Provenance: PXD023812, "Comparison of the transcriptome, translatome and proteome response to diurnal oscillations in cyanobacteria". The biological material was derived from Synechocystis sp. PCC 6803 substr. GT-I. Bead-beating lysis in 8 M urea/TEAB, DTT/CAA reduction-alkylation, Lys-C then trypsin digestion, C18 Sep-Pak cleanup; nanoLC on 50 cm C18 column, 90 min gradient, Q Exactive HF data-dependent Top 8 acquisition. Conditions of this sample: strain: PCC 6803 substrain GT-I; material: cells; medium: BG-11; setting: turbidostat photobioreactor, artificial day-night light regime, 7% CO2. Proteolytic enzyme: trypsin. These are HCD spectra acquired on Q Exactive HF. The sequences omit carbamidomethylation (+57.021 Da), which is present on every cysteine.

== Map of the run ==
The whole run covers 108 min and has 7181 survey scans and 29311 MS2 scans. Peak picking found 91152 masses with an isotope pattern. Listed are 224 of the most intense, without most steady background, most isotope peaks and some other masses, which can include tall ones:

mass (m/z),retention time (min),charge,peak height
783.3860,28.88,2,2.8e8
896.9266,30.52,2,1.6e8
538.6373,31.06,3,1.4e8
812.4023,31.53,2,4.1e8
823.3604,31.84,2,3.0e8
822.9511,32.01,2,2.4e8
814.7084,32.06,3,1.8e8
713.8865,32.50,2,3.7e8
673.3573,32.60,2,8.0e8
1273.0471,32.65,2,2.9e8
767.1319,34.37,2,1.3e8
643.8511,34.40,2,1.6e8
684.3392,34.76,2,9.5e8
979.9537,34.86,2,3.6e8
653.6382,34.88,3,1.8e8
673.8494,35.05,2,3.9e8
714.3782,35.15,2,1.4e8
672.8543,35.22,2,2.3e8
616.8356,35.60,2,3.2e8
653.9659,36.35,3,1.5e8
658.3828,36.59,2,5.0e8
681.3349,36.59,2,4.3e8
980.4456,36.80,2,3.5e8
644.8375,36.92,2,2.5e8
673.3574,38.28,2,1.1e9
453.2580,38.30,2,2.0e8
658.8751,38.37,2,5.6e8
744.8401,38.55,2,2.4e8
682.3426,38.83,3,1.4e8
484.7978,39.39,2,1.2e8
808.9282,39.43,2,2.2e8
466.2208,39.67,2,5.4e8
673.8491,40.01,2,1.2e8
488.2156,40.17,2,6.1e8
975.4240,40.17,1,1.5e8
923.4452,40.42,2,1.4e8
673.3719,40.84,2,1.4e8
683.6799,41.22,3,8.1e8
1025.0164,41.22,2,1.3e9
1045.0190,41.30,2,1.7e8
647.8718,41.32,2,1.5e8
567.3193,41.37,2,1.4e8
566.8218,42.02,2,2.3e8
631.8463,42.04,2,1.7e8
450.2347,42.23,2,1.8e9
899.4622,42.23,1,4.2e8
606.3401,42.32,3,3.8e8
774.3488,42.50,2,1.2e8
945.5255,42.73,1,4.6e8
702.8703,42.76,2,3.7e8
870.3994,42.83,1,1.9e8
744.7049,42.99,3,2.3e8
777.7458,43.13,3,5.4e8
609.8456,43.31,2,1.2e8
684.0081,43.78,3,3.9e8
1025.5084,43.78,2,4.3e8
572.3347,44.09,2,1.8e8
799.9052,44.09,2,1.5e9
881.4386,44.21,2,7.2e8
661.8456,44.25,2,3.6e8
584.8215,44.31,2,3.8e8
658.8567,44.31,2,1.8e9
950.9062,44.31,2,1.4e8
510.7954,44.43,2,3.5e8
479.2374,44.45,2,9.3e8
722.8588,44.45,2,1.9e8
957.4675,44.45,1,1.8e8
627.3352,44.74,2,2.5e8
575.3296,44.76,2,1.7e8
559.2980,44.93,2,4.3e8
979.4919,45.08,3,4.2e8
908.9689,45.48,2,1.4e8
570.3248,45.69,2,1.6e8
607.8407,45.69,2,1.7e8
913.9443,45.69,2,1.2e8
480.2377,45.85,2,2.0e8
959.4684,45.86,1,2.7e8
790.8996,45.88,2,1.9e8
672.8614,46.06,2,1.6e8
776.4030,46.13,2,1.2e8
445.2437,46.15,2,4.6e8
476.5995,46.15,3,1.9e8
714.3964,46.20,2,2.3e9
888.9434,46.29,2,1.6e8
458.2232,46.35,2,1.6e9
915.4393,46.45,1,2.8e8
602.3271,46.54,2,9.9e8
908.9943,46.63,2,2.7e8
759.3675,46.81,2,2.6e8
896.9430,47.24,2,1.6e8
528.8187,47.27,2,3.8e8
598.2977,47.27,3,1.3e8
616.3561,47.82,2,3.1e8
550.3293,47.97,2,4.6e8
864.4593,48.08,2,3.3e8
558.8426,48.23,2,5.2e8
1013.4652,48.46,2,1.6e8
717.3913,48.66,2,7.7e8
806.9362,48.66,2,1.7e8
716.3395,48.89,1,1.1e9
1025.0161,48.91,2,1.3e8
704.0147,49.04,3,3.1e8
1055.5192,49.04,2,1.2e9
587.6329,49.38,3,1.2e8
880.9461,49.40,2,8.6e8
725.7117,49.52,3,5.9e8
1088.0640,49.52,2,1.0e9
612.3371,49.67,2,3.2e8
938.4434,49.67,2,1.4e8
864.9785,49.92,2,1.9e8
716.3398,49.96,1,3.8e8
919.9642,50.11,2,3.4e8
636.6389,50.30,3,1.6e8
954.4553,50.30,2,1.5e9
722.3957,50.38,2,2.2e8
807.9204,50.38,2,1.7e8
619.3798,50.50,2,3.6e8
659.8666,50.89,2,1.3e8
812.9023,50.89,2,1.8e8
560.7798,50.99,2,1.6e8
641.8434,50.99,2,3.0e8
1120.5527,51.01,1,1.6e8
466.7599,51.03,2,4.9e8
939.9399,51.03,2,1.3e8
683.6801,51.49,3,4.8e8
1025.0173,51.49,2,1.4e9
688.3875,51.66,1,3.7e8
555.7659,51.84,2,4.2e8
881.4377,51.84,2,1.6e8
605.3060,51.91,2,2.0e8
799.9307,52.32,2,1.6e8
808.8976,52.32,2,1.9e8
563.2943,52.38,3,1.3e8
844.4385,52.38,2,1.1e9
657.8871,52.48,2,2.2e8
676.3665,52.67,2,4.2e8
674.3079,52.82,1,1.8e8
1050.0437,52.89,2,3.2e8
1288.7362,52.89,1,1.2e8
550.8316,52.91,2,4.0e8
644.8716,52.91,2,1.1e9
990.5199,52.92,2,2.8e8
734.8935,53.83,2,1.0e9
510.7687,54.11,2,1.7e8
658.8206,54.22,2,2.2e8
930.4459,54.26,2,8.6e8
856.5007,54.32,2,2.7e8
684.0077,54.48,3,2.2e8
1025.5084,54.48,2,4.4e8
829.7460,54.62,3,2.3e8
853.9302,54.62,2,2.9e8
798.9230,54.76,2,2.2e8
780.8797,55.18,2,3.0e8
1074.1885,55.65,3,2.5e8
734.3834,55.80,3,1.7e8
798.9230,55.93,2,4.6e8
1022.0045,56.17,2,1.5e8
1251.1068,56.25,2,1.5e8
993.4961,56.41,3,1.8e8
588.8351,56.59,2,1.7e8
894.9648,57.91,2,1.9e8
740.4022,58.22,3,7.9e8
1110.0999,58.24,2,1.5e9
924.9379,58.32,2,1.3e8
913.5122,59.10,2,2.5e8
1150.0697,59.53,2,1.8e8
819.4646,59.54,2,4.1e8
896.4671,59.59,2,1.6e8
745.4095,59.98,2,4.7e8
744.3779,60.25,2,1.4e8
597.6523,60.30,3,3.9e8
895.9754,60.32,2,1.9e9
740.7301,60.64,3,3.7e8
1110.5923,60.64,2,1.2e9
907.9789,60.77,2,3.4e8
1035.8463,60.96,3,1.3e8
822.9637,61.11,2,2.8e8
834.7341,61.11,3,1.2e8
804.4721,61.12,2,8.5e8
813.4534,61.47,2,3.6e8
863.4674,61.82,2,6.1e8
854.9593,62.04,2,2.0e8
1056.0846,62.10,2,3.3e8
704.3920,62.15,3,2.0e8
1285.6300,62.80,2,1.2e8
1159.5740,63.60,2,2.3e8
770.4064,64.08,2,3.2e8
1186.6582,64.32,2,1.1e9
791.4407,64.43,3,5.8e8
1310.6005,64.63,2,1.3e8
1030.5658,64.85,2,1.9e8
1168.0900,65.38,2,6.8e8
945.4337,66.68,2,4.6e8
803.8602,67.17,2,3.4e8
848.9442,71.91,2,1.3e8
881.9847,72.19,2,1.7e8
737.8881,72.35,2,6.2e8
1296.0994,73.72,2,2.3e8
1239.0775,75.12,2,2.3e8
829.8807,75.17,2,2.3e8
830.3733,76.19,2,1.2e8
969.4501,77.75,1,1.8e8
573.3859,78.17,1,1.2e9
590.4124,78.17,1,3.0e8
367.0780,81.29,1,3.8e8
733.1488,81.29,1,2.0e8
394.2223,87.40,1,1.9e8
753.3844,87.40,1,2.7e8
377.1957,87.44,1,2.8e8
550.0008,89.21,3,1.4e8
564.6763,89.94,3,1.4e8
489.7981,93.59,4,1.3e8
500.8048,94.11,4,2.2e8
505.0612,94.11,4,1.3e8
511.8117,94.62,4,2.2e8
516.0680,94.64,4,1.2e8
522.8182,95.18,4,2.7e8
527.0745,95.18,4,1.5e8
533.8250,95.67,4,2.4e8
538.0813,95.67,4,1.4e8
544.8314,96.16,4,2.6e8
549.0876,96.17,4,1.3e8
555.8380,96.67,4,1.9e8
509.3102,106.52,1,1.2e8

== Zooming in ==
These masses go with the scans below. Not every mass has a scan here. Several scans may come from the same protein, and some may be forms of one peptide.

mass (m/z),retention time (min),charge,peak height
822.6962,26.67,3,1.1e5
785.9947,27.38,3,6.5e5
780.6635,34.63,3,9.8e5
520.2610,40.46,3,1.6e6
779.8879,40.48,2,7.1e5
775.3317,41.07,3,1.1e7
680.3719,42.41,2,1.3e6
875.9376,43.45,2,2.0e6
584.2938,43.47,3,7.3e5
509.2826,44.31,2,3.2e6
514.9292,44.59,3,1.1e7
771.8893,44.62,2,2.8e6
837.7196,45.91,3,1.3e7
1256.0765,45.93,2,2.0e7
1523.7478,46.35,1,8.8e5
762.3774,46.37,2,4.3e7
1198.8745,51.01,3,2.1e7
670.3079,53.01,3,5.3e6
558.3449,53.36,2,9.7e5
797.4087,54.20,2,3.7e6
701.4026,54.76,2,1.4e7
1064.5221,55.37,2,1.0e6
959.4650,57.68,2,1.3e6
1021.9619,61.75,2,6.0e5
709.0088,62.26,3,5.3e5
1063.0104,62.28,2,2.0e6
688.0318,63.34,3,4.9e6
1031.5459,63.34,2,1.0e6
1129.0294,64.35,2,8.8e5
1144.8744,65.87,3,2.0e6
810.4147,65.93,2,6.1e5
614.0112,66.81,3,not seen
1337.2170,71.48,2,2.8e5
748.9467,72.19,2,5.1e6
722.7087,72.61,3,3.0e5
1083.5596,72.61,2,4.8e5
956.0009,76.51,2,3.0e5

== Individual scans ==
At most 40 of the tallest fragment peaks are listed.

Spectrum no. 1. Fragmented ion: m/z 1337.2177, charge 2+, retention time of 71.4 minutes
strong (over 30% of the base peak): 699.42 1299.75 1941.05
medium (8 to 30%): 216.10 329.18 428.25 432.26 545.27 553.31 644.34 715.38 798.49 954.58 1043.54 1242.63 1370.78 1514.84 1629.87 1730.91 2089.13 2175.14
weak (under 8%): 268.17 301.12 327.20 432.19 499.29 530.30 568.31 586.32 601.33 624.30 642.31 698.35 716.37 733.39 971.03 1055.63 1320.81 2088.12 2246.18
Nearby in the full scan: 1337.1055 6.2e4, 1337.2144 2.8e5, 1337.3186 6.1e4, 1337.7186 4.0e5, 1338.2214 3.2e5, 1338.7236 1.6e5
Putative peptide: TNLVASFPITDGSAPFTGVVPGLWVK
Probability correct: 0.99
Protein: Sll1268 protein (sll1268, P73549)
Ion assignments: 699.42: y6 | 1941.05: y19 | 1299.75: y12 | 329.18: b3 | 216.10: b2 | 1514.84: y15 | 798.49: y7 | 1730.91: y17 | 432.26: y3 | 428.25: b4 | 1370.78: y13 | 715.38: b7-H2O | 2089.13: y20 M+1 | 1629.87: y16 | 954.58: y9 | 2175.14: y21 | 553.31: int(PGLWV) | 601.33: int(PFTGVV) | 733.39: b7 | 1055.63: y10 | 499.29: b5 | 2088.12: y20 | 971.03: y19++ | 586.32: b6 | 568.31: b6-H2O | 2246.18: y22 | 327.20: int(NLV) | 268.17: int(PGL)

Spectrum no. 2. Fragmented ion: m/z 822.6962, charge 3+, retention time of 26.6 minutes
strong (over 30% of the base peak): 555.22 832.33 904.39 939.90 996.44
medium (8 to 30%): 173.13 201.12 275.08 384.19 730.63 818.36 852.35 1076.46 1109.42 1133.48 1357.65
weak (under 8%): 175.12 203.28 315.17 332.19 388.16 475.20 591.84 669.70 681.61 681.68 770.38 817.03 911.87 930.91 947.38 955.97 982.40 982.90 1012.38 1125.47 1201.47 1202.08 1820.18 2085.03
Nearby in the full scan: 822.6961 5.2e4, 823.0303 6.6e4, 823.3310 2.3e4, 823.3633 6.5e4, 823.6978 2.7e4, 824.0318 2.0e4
Putative peptide: SLNCIAGDRPTATPCGQCATCR
Probability correct: 0.90
Protein: DNA-directed DNA polymerase (dnaX, P73507)
Ion assignments: 939.90: y17++ | 904.39: y16++ | 555.22: y9++ | 996.44: y18++ | 1109.42: y9 | 173.13: a2 | 1076.46: y19++ | 1133.48: y20++ | 275.08: int(NC) | 201.12: b2 | 818.36: y14++ | 852.35: y7 | 1357.65: b13 | 475.20: b4 | 930.91: y17-H2O++ | 1012.38: y8 | 388.16: int(LNC) | 175.12: y1 | 315.17: b3 | 817.03: precursor-NH3+++

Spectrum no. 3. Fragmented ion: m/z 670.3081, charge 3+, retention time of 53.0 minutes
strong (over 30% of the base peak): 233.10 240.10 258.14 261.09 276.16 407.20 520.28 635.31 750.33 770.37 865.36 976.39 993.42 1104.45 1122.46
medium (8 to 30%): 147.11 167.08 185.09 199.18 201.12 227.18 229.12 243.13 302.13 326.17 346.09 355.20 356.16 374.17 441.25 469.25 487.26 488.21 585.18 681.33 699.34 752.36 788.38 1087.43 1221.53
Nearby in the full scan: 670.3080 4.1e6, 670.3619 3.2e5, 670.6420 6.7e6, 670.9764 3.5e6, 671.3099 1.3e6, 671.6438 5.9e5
Putative peptide: EMLIETAVEQDDDLMEK
Probability correct: 0.99
Protein: Elongation factor G 1 (fusA, P28371)
Ion assignments: 865.36: y7 | 1122.46: y9 | 993.42: y8 | 976.39: y8-NH3 | 407.20: y3 | 750.33: y6 | 276.16: y2 | 261.09: b2 | 1104.45: y9-H2O | 233.10: a2 | 770.37: b7-H2O | 520.28: y4 | 258.14: y2-H2O | 635.31: y5 | 374.17: b3 | 356.16: b3-H2O | 469.25: b4-H2O | 699.34: b6-H2O | 229.12: int(VE) | 201.12: int(VE-CO) | 147.11: y1 | 1221.53: y10 | 243.13: int(IE) | 487.26: b4 | 199.18: int(LI-CO) | 227.18: int(LI) | 788.38: b7 | 346.09: int(DDD) | 488.21: y8-H2O++ | 302.13: int(ETA)

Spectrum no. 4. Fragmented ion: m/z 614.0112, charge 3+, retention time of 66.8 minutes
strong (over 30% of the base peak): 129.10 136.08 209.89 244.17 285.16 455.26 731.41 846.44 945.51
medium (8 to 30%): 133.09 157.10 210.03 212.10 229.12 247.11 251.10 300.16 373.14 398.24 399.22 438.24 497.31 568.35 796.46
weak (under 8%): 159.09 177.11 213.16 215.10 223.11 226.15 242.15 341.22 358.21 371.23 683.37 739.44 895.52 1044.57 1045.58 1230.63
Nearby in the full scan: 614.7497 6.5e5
Putative peptide: GVQLVLDAVVDYLPNPK
Probability correct: 0.99
Protein: Elongation factor G 1 (fusA, P28371)
Ion assignments: 455.26: y4 | 846.44: y7 | 244.17: y2 | 945.51: y8 | 731.41: y6 | 285.16: b3 | 129.10: a2 | 136.08: imm. Y | 568.35: y5 | 398.24: b4 | 796.46: b8 | 497.31: b5 | 212.10: int(PN) | 157.10: b2 | 399.22: int(VLDA) | 300.16: int(LDA) | 438.24: y4-NH3 | 229.12: int(LD) | 215.10: int(VD) | 358.21: y3 | 341.22: int(VQL) | 895.52: b9 | 242.15: int(QL) | 226.15: y2-H2O | 1230.63: y11 | 1045.58: y9 M+1 | 213.16: int(LV) | 1044.57: y9

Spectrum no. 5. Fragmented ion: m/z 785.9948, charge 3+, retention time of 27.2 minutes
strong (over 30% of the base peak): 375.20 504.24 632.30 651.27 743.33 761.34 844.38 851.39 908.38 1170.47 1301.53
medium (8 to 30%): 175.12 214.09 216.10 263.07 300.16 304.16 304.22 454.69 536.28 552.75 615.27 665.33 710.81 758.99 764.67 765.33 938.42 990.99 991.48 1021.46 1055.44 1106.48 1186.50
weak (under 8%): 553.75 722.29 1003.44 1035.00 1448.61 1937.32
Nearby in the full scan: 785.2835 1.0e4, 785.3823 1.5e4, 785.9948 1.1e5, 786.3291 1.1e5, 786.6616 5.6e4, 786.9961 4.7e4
Putative peptide: LGEVHEGESTM[Oxidation]DFM[Oxidation]EQEAER
Probability correct: 0.99
Protein: Elongation factor G 1 (fusA, P28371)
Ion assignments: 761.34: y6 | 908.38: y7 | 632.30: y5 | 844.38: y7-CH4SO | 851.39: b8 | 504.24: y4 | 375.20: y3 | 651.27: b12++ | 1170.47: y9 | 743.33: y6-H2O | 1301.53: b12 | 175.12: y1 | 1055.44: y8 | 454.69: y7++ | 304.16: y2 | 1021.46: b10-H2O | 665.33: b6 | 938.42: b9 | 536.28: b5 | 300.16: b3 | 263.07: int(M[Oxidation]D) | 764.67: precursor-CH4SO+++ | 615.27: y5-NH3 | 1186.50: b11 | 1106.48: y9-CH4SO | 1448.61: b13

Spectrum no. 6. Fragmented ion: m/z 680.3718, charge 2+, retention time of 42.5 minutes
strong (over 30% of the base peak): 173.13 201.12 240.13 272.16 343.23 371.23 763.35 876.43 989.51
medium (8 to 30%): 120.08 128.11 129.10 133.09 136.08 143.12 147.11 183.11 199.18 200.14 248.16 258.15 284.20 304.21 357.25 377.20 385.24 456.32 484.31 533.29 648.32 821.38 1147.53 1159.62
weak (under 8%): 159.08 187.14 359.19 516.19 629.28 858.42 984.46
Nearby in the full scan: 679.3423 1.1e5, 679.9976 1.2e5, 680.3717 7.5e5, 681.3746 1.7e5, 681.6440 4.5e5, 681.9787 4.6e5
Putative peptide: VTGLIIN[Deamidated]DGVETK
Probability correct: 0.99
Protein: Zeta-carotene desaturase (crtQ, P74306)
Ion assignments: 876.43: y8 | 763.35: y7 | 989.51: y9 | 240.13: b3-H2O | 343.23: a4 | 201.12: b2 | 371.23: b4 | 272.16: int(TGL) | 173.13: a2 | 1159.62: y11 | 648.32: y6 | 258.15: b3 | 385.24: int(TGLI) | 533.29: y5 | 484.31: b5 | 147.11: y1 | 129.10: y1-H2O | 248.16: y2 | 183.11: b2-H2O | 284.20: int(GLI) | 456.32: a5 | 377.20: y3 | 359.19: y3-H2O | 159.08: int(TG) | 858.42: y8-H2O

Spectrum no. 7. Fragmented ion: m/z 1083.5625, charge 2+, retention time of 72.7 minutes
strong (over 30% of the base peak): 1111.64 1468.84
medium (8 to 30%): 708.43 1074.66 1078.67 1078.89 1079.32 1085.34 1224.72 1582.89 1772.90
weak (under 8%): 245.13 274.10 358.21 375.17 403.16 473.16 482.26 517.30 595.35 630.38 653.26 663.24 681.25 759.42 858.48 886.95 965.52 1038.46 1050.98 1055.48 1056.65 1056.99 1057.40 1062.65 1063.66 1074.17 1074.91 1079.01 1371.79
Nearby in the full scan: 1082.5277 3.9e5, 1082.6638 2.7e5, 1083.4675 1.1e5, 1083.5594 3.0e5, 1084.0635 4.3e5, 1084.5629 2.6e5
Putative peptide: GESFYNPFLPGVVELLQEK
Probability correct: 0.99
Protein: Arginine--tRNA ligase (argS, Q55486)
Ion assignments: 1111.64: y10 | 1468.84: y13 | 1582.89: y14 | 1224.72: y11 | 274.10: b3 | 681.25: b6-NH3 | 759.42: y6 | 517.30: y4 | 245.13: int(PF) | 403.16: b4-H2O | 1055.48: b9 | 595.35: int(PGVVEL) | 630.38: y5 | 1371.79: y12 | 358.21: int(PFL) | 375.17: int(YNP) | 1038.46: b9-NH3 | 482.26: int(PGVVE)

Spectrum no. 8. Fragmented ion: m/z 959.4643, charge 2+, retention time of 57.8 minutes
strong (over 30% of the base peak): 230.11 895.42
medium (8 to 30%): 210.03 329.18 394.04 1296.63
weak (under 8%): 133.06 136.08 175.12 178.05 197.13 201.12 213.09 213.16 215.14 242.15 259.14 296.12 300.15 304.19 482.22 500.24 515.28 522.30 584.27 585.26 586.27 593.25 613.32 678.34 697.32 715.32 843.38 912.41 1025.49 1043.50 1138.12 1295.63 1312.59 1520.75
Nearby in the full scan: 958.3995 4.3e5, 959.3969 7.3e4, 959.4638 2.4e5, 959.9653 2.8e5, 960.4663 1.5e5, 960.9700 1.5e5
Putative peptide: TIDEQGAQSLMSSIQVPN
Probability correct: 0.90
Protein: Sll1268 protein (sll1268, P73549)
Ion assignments: 230.11: y2 | 329.18: y3 | 213.09: y2-NH3 | 1025.49: b10-H2O | 133.06: y1 | 697.32: b7-H2O | 1043.50: b10 | 843.38: b8 | 197.13: b2-H2O | 715.32: b7 | 201.12: int(SL) | 242.15: int(IQ) | 215.14: b2 | 912.41: b9-H2O

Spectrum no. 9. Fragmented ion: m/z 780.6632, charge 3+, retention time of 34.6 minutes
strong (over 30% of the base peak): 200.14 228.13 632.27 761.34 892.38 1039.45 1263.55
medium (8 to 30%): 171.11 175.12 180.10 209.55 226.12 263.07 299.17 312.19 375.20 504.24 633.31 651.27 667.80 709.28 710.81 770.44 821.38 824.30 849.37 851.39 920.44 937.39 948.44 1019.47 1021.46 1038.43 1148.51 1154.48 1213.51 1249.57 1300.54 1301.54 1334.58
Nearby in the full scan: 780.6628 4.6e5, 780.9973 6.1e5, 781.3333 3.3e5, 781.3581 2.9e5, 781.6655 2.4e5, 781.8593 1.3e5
Relative to scan 5, the neutral mass is about 15.99 Da lighter. Recurring here: that scan's b8, b12, b12++, y1, y3, y4 and y6. Moved by the same mass: scan 5's y7 to 892.38, y9 to 1154.48.
Putative peptide: LGEVHEGESTM[Oxidation]DFMEQEAER
Probability correct: 0.98
Protein: Elongation factor G 1 (fusA, P28371)
Ion assignments: 892.38: y7 | 761.34: y6 | 1301.54: b12 | 651.27: b12++ | 1154.48: y9 | 175.12: y1 | 851.39: b8 | 375.20: y3 | 504.24: y4 | 1021.46: b10-H2O | 171.11: b2

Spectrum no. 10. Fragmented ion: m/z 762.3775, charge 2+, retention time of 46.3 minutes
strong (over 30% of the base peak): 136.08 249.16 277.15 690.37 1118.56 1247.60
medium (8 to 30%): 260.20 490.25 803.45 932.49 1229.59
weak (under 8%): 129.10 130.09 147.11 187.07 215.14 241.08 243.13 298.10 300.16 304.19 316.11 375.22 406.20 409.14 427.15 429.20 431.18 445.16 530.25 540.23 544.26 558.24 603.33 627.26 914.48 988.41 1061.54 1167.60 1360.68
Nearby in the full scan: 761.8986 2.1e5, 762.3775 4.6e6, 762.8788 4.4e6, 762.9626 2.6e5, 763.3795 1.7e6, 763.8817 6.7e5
Putative peptide: YLEGEEISIDDIK
Probability correct: 0.99
Protein: Elongation factor G 1 (fusA, P28371)
Ion assignments: 249.16: a2 | 136.08: imm. Y | 1247.60: y11 | 277.15: b2 | 1118.56: y10 | 690.37: y6 | 803.45: y7 | 932.49: y8 | 490.25: y4 | 1229.59: y11-H2O | 260.20: y2 | 243.13: int(LE) | 603.33: y5 | 316.11: int(EGE) | 1061.54: y9 | 147.11: y1 | 406.20: b3 | 298.10: int(EGE-H2O) | 375.22: y3 | 1360.68: y12 | 445.16: int(EGEE) | 215.14: int(LE-CO) | 129.10: y1-H2O | 914.48: y8-H2O | 187.07: int(EG) | 130.09: y1-NH3 | 431.18: int(SIDD) | 300.16: int(LEG) | 429.20: int(LEGE)

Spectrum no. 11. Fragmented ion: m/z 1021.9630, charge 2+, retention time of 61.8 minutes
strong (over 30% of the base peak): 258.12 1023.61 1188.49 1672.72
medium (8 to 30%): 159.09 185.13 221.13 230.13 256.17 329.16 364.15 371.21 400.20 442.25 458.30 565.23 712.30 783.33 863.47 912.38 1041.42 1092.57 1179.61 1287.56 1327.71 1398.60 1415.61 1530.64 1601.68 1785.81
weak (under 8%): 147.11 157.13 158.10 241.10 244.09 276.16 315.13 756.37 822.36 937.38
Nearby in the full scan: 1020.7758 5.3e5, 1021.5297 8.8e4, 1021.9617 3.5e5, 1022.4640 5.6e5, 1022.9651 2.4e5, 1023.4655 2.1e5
Putative peptide: WAIAADQVFEEAFCEEK
Probability correct: 0.99
Protein: Poly(3-hydroxyalkanoate) polymerase subunit PhaE (phaE, P73389)
Ion assignments: 258.12: b2 | 1188.49: y9 | 1672.72: y14 | 1601.68: y13 | 1530.64: y12 | 371.21: b3 | 230.13: a2 | 1287.56: y10 | 783.33: y6 | 1041.42: y8 | 712.30: y5 | 912.38: y7 | 565.23: y4 | 159.09: imm. W | 1415.61: y11 | 442.25: b4 | 185.13: int(AI) | 1398.60: y11-NH3 | 256.17: int(AIA) | 1785.81: y15 | 157.13: int(AI-CO) | 147.11: y1 | 315.13: int(ADQ) | 244.09: int(DQ) | 276.16: y2 | 756.37: b7

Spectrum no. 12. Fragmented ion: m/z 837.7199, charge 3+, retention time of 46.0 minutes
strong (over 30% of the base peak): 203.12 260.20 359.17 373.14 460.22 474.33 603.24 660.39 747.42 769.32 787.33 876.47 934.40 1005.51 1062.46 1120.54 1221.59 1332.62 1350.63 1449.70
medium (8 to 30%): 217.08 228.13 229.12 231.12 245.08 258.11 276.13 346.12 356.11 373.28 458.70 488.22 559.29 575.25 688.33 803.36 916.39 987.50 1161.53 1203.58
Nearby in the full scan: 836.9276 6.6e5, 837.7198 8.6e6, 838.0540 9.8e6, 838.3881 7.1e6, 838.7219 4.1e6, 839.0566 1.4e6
Putative peptide: MVQEDPSFQVETDEESGETIIK
Probability correct: 0.99
Protein: Elongation factor G 1 (fusA, P28371)
Ion assignments: 747.42: y7 | 1221.59: y11 | 1350.63: y12 | 1062.46: b9 | 603.24: b5 | 1120.54: y10 | 876.47: y8 | 203.12: a2 | 660.39: y6 | 1005.51: y9 | 359.17: b3 | 787.33: b7 | 934.40: b8 | 1449.70: y13 | 373.14: int(QED) | 460.22: int(PSFQ) | 769.32: b7-H2O | 260.20: y2 | 474.33: y4 | 1332.62: y12-H2O | 231.12: b2 | 1161.53: b10 | 276.13: int(FQ) | 217.08: int(TD) | 258.11: int(QE) | 916.39: b8-H2O | 488.22: b4 | 245.08: int(ED) | 229.12: int(VE) | 346.12: int(ETD) | 559.29: int(PSFQV) | 688.33: int(PSFQVE) | 373.28: y3 | 987.50: y9-H2O | 575.25: a5 | 1203.58: y11-H2O | 228.13: int(VQ)

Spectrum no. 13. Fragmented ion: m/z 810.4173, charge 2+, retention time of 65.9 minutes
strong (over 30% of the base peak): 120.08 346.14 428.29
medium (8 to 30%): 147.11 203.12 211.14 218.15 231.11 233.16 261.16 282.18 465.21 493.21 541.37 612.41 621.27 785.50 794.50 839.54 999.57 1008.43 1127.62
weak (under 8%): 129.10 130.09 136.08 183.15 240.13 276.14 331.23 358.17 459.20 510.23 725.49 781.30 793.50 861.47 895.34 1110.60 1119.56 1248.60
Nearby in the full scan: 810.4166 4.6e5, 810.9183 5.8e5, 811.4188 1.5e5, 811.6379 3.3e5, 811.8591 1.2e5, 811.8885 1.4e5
Putative peptide: [Delta:H(2)C(2)]-FGDFQCNIALPLAK
Probability correct: 0.90
Protein: Arginine--tRNA ligase (argS, Q55486)
Ion assignments: 428.29: y4 | 346.14: b3 | 120.08: imm. F | 218.15: y2 | 999.57: y9 | 612.41: y6 | 465.21: a4 | 1008.43: b8 | 541.37: y5 | 621.27: b5 | 231.11: b2 | 203.12: a2 | 147.11: y1 | 282.18: int(ALP) | 493.21: b4 | 211.14: int(LP) | 839.54: y8 | 1127.62: y10 | 781.30: b6 | 1110.60: y10-NH3 | 895.34: b7 | 725.49: y7 | 183.15: int(LP-CO) | 459.20: int(CNIA) | 129.10: y1-H2O | 276.14: int(FQ) | 130.09: y1-NH3 | 331.23: y3

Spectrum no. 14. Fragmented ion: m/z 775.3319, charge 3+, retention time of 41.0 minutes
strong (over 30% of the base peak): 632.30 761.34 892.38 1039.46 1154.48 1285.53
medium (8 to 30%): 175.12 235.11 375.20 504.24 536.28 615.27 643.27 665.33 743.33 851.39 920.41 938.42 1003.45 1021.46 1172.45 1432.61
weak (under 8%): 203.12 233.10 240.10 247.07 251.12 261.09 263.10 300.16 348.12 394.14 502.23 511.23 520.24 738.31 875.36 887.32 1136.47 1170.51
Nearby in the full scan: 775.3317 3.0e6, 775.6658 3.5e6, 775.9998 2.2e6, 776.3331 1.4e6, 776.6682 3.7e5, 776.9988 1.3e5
Against scan 9, this peptide measures about 15.99 Da lighter. The peaks in common include that scan's b8, y1, y3, y4, y6, y7 and y9. Moved by the same mass, divided by the ion's charge: that scan's b12 to 1285.53, b12++ to 643.27.
Putative peptide: LGEVHEGESTMDFMEQEAER
Probability correct: 0.99
Protein: Elongation factor G 1 (fusA, P28371)
Ion assignments: 761.34: y6 | 892.38: y7 | 1285.53: b12 | 632.30: y5 | 1154.48: y9 | 643.27: b12++ | 504.24: y4 | 375.20: y3 | 1021.46: b10-H2O | 851.39: b8 | 175.12: y1 | 1432.61: b13 | 743.33: y6-H2O | 665.33: b6 | 615.27: y5-NH3 | 938.42: b9 | 920.41: b9-H2O | 536.28: b5 | 235.11: int(DF-CO) | 247.07: int(MD) | 511.23: b10-H2O++ | 261.09: int(ME) | 263.10: int(DF) | 1170.51: b11 | 233.10: int(TM) | 348.12: int(TMD) | 520.24: b10++ | 300.16: b3 | 394.14: int(MDF) | 1136.47: y9-H2O | 875.36: y7-NH3

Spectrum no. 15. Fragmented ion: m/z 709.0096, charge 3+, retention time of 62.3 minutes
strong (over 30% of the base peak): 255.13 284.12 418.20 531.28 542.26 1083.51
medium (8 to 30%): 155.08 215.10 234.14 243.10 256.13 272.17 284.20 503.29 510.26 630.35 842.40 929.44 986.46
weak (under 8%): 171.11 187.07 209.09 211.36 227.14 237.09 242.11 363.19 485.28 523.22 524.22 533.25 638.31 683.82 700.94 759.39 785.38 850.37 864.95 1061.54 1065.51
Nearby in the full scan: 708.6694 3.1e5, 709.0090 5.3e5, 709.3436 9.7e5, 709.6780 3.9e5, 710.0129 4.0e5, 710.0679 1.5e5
Putative peptide: [Delta:H(2)C(2)]-IDYIVEPGEPGSGFQFESK
Probability correct: 0.90
Protein: Elongation factor G 1 (fusA, P28371)
Ion assignments: 418.20: b3 | 1083.51: y10 | 531.28: b4 | 542.26: y10++ | 284.12: int(EPG) | 255.13: b2 | 155.08: int(PG) | 986.46: y9 | 630.35: b5 | 234.14: y2 | 929.44: y8 | 503.29: a4 | 842.40: y7 | 510.26: y4 | 533.25: y10-H2O++ | 187.07: int(GE) | 759.39: b6 | 638.31: y5 | 1065.51: y10-H2O | 683.82: y13++ | 785.38: y6 | 242.11: int(PGS) | 227.14: a2 | 363.19: y3

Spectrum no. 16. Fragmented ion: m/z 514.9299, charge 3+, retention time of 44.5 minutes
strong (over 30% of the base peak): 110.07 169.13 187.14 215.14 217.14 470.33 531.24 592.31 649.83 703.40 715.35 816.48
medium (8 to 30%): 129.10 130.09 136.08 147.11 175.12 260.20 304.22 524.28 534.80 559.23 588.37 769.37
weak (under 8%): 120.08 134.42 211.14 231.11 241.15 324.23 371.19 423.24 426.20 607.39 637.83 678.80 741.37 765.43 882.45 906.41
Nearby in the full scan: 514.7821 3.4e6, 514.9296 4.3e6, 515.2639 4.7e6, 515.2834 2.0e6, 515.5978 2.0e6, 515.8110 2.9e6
Putative peptide: IMDDRFGALTFTR
Probability correct: 0.99
Protein: Elongation factor G 1 (fusA, P28371)
Ion assignments: 649.83: y11++ | 715.35: y12++ | 592.31: y10++ | 217.14: a2 | 534.80: y9++ | 524.28: y4 | 175.12: y1 | 120.08: imm. F | 423.24: y3 | 765.43: y7 | 906.41: b8

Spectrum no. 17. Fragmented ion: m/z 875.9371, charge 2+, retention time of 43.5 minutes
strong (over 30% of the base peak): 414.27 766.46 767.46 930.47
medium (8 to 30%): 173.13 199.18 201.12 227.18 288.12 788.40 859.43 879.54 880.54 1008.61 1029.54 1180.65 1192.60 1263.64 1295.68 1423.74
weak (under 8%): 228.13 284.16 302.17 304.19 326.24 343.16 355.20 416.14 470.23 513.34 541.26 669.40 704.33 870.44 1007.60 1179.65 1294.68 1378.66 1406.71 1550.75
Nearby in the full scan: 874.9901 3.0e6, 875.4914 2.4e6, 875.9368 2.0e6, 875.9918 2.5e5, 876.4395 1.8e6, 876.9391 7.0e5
Putative peptide: TVTADAYVAACDVPGIK
Probability correct: 0.99
Protein: Zeta-carotene desaturase (crtQ, P74306)
Ion assignments: 414.27: y4 | 930.47: y9 | 1029.54: y10 | 173.13: a2 | 1192.60: y11 | 859.43: y8 | 201.12: b2 | 1263.64: y12 | 288.12: int(TAD) | 788.40: y7 | 541.26: b6-H2O | 513.34: y5 | 1378.66: y13 | 704.33: b7-H2O | 1550.75: y15 | 284.16: b3-H2O | 355.20: b4-H2O | 470.23: b5-H2O | 302.17: b3
Likely also present: LLVQDGDQIPPGAVVAR, charge 2, m/z 874.49; its peaks: 227.18: b2 | 326.24: b3 | 669.40: y7 | 766.46: y8 | 879.54: y9 | 1007.60: y10 | 1179.65: y12 | 1294.68: y13

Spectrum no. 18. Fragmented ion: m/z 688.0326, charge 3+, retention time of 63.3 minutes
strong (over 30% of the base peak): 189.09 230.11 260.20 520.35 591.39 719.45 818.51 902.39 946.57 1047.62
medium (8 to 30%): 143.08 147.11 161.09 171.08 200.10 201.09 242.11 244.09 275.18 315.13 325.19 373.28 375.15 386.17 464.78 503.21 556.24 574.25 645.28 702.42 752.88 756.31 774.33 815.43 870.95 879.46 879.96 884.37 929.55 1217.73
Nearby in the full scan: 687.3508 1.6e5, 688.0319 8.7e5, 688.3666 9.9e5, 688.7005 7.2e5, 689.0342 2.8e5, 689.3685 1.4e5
Putative peptide: STADQAAEAGLTQVQAFLLK
Probability correct: 0.99
Protein: Sll1268 protein (sll1268, P73549)
Ion assignments: 818.51: y7 | 719.45: y6 | 1047.62: y9 | 946.57: y8 | 591.39: y5 | 230.11: int(TQ) | 902.39: b10 | 189.09: b2 | 260.20: y2 | 520.35: y4 | 147.11: y1 | 171.08: b2-H2O | 242.11: b3-H2O | 373.28: y3 | 161.09: a2 | 702.42: y6-NH3 | 929.55: y8-NH3 | 315.13: int(ADQ) | 774.33: b8 | 884.37: b10-H2O | 574.25: b6 | 143.08: int(AA) | 1217.73: y11 | 375.15: b4 | 386.17: int(ADQA) | 503.21: b5 | 244.09: int(DQ) | 645.28: b7 | 556.24: b6-H2O | 200.10: int(QA) | 201.09: int(AE) | 756.31: b8-H2O

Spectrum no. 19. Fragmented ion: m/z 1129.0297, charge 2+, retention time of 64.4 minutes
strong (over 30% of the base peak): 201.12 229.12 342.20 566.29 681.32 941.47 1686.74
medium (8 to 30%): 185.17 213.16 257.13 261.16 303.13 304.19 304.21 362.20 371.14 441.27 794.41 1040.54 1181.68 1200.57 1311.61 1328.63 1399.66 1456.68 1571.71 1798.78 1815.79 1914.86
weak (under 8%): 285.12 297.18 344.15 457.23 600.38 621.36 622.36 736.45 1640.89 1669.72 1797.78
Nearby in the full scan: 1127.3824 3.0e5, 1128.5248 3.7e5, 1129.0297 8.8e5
Putative peptide: DLLVEDN[Deamidated]GAQCVFLDGFTNK as its M+1 isotope
Probability correct: 0.90
Protein: Arginine--tRNA ligase (argS, Q55486)
Ion assignments: 342.20: b3 | 229.12: b2 | 566.29: y5 | 941.47: y8 | 681.32: y6 | 201.12: a2 | 1686.74: y15 | 1815.79: y16 | 794.41: y7 | 1571.71: y14 | 441.27: b4 | 1200.57: y10 | 1456.68: y13 | 362.20: y3 | 1328.63: y11 | 1040.54: y9 | 1399.66: y12 | 1798.78: y16-H2O M+1 | 261.16: y2 | 213.16: int(LV) | 185.17: int(LV-CO) | 1311.61: y11-NH3 | 1914.86: y17 | 1797.78: y16-H2O | 344.15: int(VED) | 457.23: int(LVED) | 1669.72: y15-NH3

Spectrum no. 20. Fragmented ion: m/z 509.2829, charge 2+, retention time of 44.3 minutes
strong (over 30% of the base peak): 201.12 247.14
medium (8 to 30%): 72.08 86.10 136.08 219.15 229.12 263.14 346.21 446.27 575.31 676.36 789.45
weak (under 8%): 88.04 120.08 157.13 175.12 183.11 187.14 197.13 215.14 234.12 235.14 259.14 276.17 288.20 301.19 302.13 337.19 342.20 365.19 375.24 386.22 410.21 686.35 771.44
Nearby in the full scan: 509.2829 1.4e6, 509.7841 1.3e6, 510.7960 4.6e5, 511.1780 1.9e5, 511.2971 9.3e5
Putative peptide: DLLTEAVTR
Probability correct: 0.99
Protein: Arginine--tRNA ligase (argS, Q55486)
Ion assignments: 201.12: a2 | 86.10: imm. L/I | 229.12: b2 | 676.36: y6 | 575.31: y5 | 72.08: imm. V | 789.45: y7 | 446.27: y4 | 175.12: y1 | 215.14: int(LT) | 386.22: y7-H2O++ | 187.14: int(LT-CO) | 342.20: b3 | 375.24: y3 | 276.17: y2 | 771.44: y7-H2O | 88.04: a1 | 197.13: int(LT-H2O) | 259.14: y2-NH3 | 302.13: int(TEA)

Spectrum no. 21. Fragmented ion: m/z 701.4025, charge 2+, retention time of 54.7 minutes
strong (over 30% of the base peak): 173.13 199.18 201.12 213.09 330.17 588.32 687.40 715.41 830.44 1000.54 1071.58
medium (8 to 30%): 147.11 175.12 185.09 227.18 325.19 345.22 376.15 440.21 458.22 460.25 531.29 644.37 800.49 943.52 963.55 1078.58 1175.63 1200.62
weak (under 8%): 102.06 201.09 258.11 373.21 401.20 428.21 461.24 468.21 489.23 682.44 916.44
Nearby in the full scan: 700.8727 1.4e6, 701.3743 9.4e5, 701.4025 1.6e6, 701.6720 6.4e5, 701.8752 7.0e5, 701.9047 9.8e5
Putative peptide: LLPDYLGEQLIK
Probability correct: 0.99
Protein: Arginine--tRNA ligase (argS, Q55486)
Ion assignments: 588.32: y10++ | 199.18: a2 | 687.40: y6 | 715.41: b6 | 1175.63: y10 | 376.15: int(PDY) | 963.55: y8 | 1078.58: y9 | 800.49: y7 | 147.11: y1 | 227.18: b2 | 428.21: int(LGEQ) | 102.06: imm. E | 489.23: int(LPDY)

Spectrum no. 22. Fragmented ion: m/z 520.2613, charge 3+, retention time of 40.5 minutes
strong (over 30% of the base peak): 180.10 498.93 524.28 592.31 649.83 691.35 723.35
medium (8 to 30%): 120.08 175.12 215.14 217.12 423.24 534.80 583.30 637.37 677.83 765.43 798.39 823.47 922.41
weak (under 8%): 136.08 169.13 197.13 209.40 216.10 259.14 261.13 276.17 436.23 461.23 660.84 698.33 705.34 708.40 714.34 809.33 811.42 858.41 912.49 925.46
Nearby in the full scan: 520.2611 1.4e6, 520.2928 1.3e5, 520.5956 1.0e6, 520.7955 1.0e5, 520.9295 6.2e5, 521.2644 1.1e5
Against scan 16, the neutral mass is about 15.99 Da heavier. Recurring here: scan 16's y1, y3, y4, y7, y9++, y10++ and y11++. Shifted by that mass, divided by the ion's charge: that scan's b8 to 922.41, y12++ to 723.35.
Putative peptide: IM[Oxidation]DDRFGALTFTR
Probability correct: 0.99
Protein: Elongation factor G 1 (fusA, P28371)
Ion assignments: 723.35: y12++ | 649.83: y11++ | 691.35: y12-CH4SO++ | 592.31: y10++ | 524.28: y4 | 498.93: precursor-CH4SO+++ | 534.80: y9++ | 423.24: y3 | 175.12: y1 | 215.14: int(LT) | 637.37: y5 | 922.41: b8 | 120.08: imm. F | 765.43: y7 | 912.49: y8 | 197.13: b2-CH4SO | 714.34: y12-H2O++ | 276.17: y2 | 259.14: y2-NH3 | 858.41: b8-CH4SO | 708.40: y6 | 261.13: b2

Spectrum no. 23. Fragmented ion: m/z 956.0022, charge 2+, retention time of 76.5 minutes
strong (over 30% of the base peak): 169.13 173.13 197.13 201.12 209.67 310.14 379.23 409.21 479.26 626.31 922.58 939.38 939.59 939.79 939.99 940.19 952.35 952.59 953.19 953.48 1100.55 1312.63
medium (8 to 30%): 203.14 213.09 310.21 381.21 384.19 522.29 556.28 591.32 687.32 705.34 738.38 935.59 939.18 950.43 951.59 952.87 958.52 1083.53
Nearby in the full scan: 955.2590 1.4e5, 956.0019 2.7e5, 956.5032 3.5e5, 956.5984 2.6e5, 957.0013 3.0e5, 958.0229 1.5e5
Putative peptide: NPATLEPMVFPDPVISIA
Probability correct: 0.90
Protein: Elongation factor G 1 (fusA, P28371)
Ion assignments: 626.31: b6 | 953.48: b9 | 1100.55: b10 | 409.21: int(PDPV) | 310.14: int(PDP) | 1312.63: b12 | 479.26: b5-H2O | 687.32: int(PMVFPD) | 384.19: b4 | 522.29: int(PDPVI) | 958.52: y9 | 203.14: y2 | 310.21: int(PVI)

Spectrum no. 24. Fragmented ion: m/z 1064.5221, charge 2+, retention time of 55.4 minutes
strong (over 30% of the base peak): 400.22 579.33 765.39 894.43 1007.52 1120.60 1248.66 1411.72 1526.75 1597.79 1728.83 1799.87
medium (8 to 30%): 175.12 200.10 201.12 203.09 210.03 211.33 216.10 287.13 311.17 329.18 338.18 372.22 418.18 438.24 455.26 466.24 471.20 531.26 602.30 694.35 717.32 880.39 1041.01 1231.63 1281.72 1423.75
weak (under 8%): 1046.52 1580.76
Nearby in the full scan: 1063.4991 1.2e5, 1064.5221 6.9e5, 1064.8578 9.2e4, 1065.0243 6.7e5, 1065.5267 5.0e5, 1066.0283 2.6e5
Putative peptide: LSQAMADYQLLEADIQYR
Probability correct: 0.99
Protein: Poly(3-hydroxyalkanoate) polymerase subunit PhaE (phaE, P73389)
Ion assignments: 1597.79: y13 | 1007.52: y8 | 1526.75: y12 | 894.43: y7 | 1120.60: y9 | 1411.72: y11 | 1248.66: y10 | 765.39: y6 | 1728.83: y14 | 579.33: y4 | 400.22: b4 | 1799.87: y15 | 466.24: y3 | 694.35: y5 | 329.18: b3 | 287.13: int(SQA) | 311.17: b3-H2O | 175.12: y1 | 1231.63: y10-NH3 | 338.18: y2 | 531.26: b5 | 418.18: int(SQAM) | 602.30: b6 | 216.10: int(SQ) | 717.32: b7 | 201.12: b2 | 200.10: int(QA) | 372.22: a4 | 203.09: int(AM) | 880.39: b8 | 1580.76: y13-NH3

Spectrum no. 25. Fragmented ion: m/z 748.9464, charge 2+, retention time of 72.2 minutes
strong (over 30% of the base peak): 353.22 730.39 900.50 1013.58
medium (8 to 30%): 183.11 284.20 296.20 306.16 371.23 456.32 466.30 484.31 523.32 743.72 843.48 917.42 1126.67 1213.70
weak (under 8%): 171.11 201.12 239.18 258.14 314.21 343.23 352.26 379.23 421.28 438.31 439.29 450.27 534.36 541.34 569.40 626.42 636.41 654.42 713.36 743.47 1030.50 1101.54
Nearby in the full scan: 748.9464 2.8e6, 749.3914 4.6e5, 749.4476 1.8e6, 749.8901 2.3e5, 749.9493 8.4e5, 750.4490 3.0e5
Putative peptide: LGLSLLGIPVLDRM
Probability correct: 0.99
Protein: Arginine--tRNA ligase (argS, Q55486)
Ion assignments: 730.39: y6 | 900.50: y8 | 1013.58: y9 | 353.22: b4-H2O | 466.30: b5-H2O | 371.23: b4 | 484.31: b5 | 1213.70: y11 | 1126.67: y10 | 843.48: y7 | 456.32: a5 | 306.16: y2 | 296.20: int(LSL-H2O) | 284.20: b3 | 183.11: int(LS-H2O) | 636.41: b7-H2O | 258.14: int(GLS) | 201.12: int(LS) | 171.11: b2 | 654.42: b7 | 713.36: y6-NH3 | 314.21: int(LSL) | 343.23: a4 | 626.42: a7

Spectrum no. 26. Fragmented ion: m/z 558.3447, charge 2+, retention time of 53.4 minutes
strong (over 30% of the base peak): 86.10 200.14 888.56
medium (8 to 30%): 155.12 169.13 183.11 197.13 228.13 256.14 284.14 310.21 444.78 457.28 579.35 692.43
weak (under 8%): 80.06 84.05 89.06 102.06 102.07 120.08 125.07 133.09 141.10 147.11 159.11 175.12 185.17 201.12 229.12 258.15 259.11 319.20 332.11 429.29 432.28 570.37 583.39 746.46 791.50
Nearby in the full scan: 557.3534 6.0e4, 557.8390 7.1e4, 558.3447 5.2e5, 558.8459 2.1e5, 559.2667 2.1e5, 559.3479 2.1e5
Putative peptide: NIPVIFLTAK
Probability correct: 0.99
Protein: histidine kinase (slr2099, P73927)
Ion assignments: 200.14: a2 | 86.10: imm. L/I | 888.56: y8 | 692.43: y6 | 444.78: y8++ | 169.13: int(PV-CO) | 197.13: int(PV) | 228.13: b2 | 579.35: y5 | 310.21: int(IPV) | 457.28: int(PVIF) | 791.50: y7 | 319.20: y3 | 432.28: y4 | 147.11: y1 | 120.08: imm. F | 570.37: int(PVIFL) | 201.12: y2-NH3

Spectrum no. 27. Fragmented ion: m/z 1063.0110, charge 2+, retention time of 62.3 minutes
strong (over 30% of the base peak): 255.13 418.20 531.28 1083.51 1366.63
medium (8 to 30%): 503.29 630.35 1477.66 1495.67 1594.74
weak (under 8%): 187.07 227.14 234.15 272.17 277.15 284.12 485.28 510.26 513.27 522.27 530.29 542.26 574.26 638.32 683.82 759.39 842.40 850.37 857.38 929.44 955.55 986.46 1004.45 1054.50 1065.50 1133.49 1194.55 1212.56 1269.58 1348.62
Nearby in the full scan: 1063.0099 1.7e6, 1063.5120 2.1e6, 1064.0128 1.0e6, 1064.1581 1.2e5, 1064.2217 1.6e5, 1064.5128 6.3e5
Same neutral mass as scan 15, at another charge and at about the same time. Shared peaks include that scan's y4, y5, y7, y8, y9, y10, y10++ and y13++.
Putative peptide: [Delta:H(2)C(2)]-IDYIVEPGEPGSGFQFESK
Probability correct: 0.90
Protein: Elongation factor G 1 (fusA, P28371)
Ion assignments: 418.20: b3 | 1366.63: y13 | 531.28: b4 | 1083.51: y10 | 255.13: b2 | 630.35: b5 | 503.29: a4 | 1495.67: y14 | 1477.66: y14-H2O | 1594.74: y15 | 683.82: y13++ | 1269.58: y12 | 759.39: b6 | 284.12: int(EPG) | 842.40: y7 | 1348.62: y13-H2O | 234.15: y2 | 1065.50: y10-H2O | 510.26: y4 | 227.14: a2 | 986.46: y9 | 638.32: y5 | 1054.50: precursor-NH3++ | 277.15: int(YI) | 187.07: int(GE) | 929.44: y8 | 574.26: int(PGSGFQ) | 1212.56: y11 | 513.27: b4-H2O | 1194.55: y11-H2O | 542.26: y10++

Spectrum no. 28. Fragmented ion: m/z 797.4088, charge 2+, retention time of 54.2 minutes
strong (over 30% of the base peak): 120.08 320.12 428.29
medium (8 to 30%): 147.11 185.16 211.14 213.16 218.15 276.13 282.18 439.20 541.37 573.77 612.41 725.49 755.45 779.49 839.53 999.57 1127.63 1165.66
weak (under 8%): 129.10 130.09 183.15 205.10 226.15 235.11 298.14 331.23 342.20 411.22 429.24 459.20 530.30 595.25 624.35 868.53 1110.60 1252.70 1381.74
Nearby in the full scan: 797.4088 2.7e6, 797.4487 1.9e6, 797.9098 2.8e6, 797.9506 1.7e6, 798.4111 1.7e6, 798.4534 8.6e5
Against scan 13, the neutral mass is about 26.02 Da lighter. Shared peaks include scan 13's y3, y4, y5, y6, y7, y8, y9 and y10. Moved by the same mass: scan 13's b2 to 205.10, b3 to 320.12, b5 to 595.25.
Putative peptide: FGDFQCNIALPLAK
Probability correct: 0.99
Protein: Arginine--tRNA ligase (argS, Q55486)
Ion assignments: 428.29: y4 | 320.12: b3 | 120.08: imm. F | 612.41: y6 | 999.57: y9 | 218.15: y2 | 541.37: y5 | 839.53: y8 | 282.18: int(ALP) | 276.13: int(FQ) | 147.11: y1 | 1127.63: y10 | 211.14: int(LP) | 725.49: y7 | 205.10: b2 | 129.10: y1-H2O | 1110.60: y10-NH3 | 459.20: int(CNIA) | 130.09: y1-NH3 | 183.15: int(LP-CO) | 331.23: y3 | 595.25: b5
Likely also present: VLESPAELPKPMAVI, charge 2, m/z 797.45; its peaks: 213.16: b2 | 342.20: b3 | 429.24: b4 | 530.30: y5 | 755.45: y7 | 868.53: y8 | 1165.66: y11 | 1252.70: y12 | 1381.74: y13

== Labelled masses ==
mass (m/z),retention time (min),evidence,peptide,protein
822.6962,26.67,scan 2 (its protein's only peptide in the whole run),SLNCIAGDRPTATPCGQCATCR,dnaX (rests on one peptide)
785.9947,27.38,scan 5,LGEVHEGESTM[Oxidation]DFM[Oxidation]EQEAER,fusA
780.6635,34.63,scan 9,LGEVHEGESTM[Oxidation]DFMEQEAER,fusA
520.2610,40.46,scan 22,IM[Oxidation]DDRFGALTFTR,fusA
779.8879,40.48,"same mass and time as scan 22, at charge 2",IM[Oxidation]DDRFGALTFTR,fusA
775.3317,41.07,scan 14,LGEVHEGESTMDFMEQEAER,fusA
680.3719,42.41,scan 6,VTGLIIN[Deamidated]DGVETK,crtQ
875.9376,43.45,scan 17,TVTADAYVAACDVPGIK,crtQ
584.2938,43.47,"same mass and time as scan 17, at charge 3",TVTADAYVAACDVPGIK,crtQ
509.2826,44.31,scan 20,DLLTEAVTR,argS
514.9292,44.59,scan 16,IMDDRFGALTFTR,fusA
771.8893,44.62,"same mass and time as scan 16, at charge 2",IMDDRFGALTFTR,fusA
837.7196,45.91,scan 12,MVQEDPSFQVETDEESGETIIK,fusA
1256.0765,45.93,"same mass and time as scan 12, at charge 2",MVQEDPSFQVETDEESGETIIK,fusA
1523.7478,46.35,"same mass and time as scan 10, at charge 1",YLEGEEISIDDIK,fusA
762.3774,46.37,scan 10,YLEGEEISIDDIK,fusA
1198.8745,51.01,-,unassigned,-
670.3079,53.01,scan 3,EMLIETAVEQDDDLMEK,fusA
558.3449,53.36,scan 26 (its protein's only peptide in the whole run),NIPVIFLTAK,histidine kinase (P73927) (rests on one peptide)
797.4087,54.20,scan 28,FGDFQCNIALPLAK,argS
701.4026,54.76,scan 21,LLPDYLGEQLIK,argS
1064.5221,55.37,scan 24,LSQAMADYQLLEADIQYR,phaE
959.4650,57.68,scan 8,TIDEQGAQSLMSSIQVPN,Sll1268 protein (P73549)
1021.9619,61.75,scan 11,WAIAADQVFEEAFCEEK,phaE
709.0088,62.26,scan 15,[Delta:H(2)C(2)]-IDYIVEPGEPGSGFQFESK,fusA
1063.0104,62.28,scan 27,[Delta:H(2)C(2)]-IDYIVEPGEPGSGFQFESK,fusA
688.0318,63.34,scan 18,STADQAAEAGLTQVQAFLLK,Sll1268 protein (P73549)
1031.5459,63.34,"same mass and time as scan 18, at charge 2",STADQAAEAGLTQVQAFLLK,Sll1268 protein (P73549)
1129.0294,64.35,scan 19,DLLVEDN[Deamidated]GAQCVFLDGFTNK as its M+1 isotope,argS
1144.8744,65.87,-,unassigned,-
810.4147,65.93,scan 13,[Delta:H(2)C(2)]-FGDFQCNIALPLAK,argS
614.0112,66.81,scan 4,GVQLVLDAVVDYLPNPK,fusA
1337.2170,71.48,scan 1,TNLVASFPITDGSAPFTGVVPGLWVK,Sll1268 protein (P73549)
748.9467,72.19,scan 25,LGLSLLGIPVLDRM,argS
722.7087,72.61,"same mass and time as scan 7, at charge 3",GESFYNPFLPGVVELLQEK,argS
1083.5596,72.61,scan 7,GESFYNPFLPGVVELLQEK,argS
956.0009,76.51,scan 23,NPATLEPMVFPDPVISIA,fusA

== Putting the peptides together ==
- Scans 1, 8 and 18: 3 peptides of Sll1268 protein (sll1268, P73549). These scans cover residues 70-89, 206-231 and 500-517 of its 517 residues.
- Scans 3, 4, 5, 9, 10, 12, 14, 15, 16, 22, 23 and 27: 8 peptides of Elongation factor G 1 (fusA, P28371). These scans cover residues 38-57, 211-240, 265-281, 315-327, 392-409, 428-449 and 507-525 of its 695 residues.
- Scans 6 and 17: 2 peptides of Zeta-carotene desaturase (crtQ, P74306). These scans cover residues 257-286 of its 489 residues.
- Scans 7, 13, 19, 20, 21, 25 and 28: 6 peptides of Arginine--tRNA ligase (argS, Q55486). These scans cover residues 39-52, 90-101, 261-299, 396-404 and 571-584 of its 584 residues.
- Scans 11 and 24: 2 peptides of Poly(3-hydroxyalkanoate) polymerase subunit PhaE (phaE, P73389). These scans cover residues 201-218 and 247-263 of its 330 residues.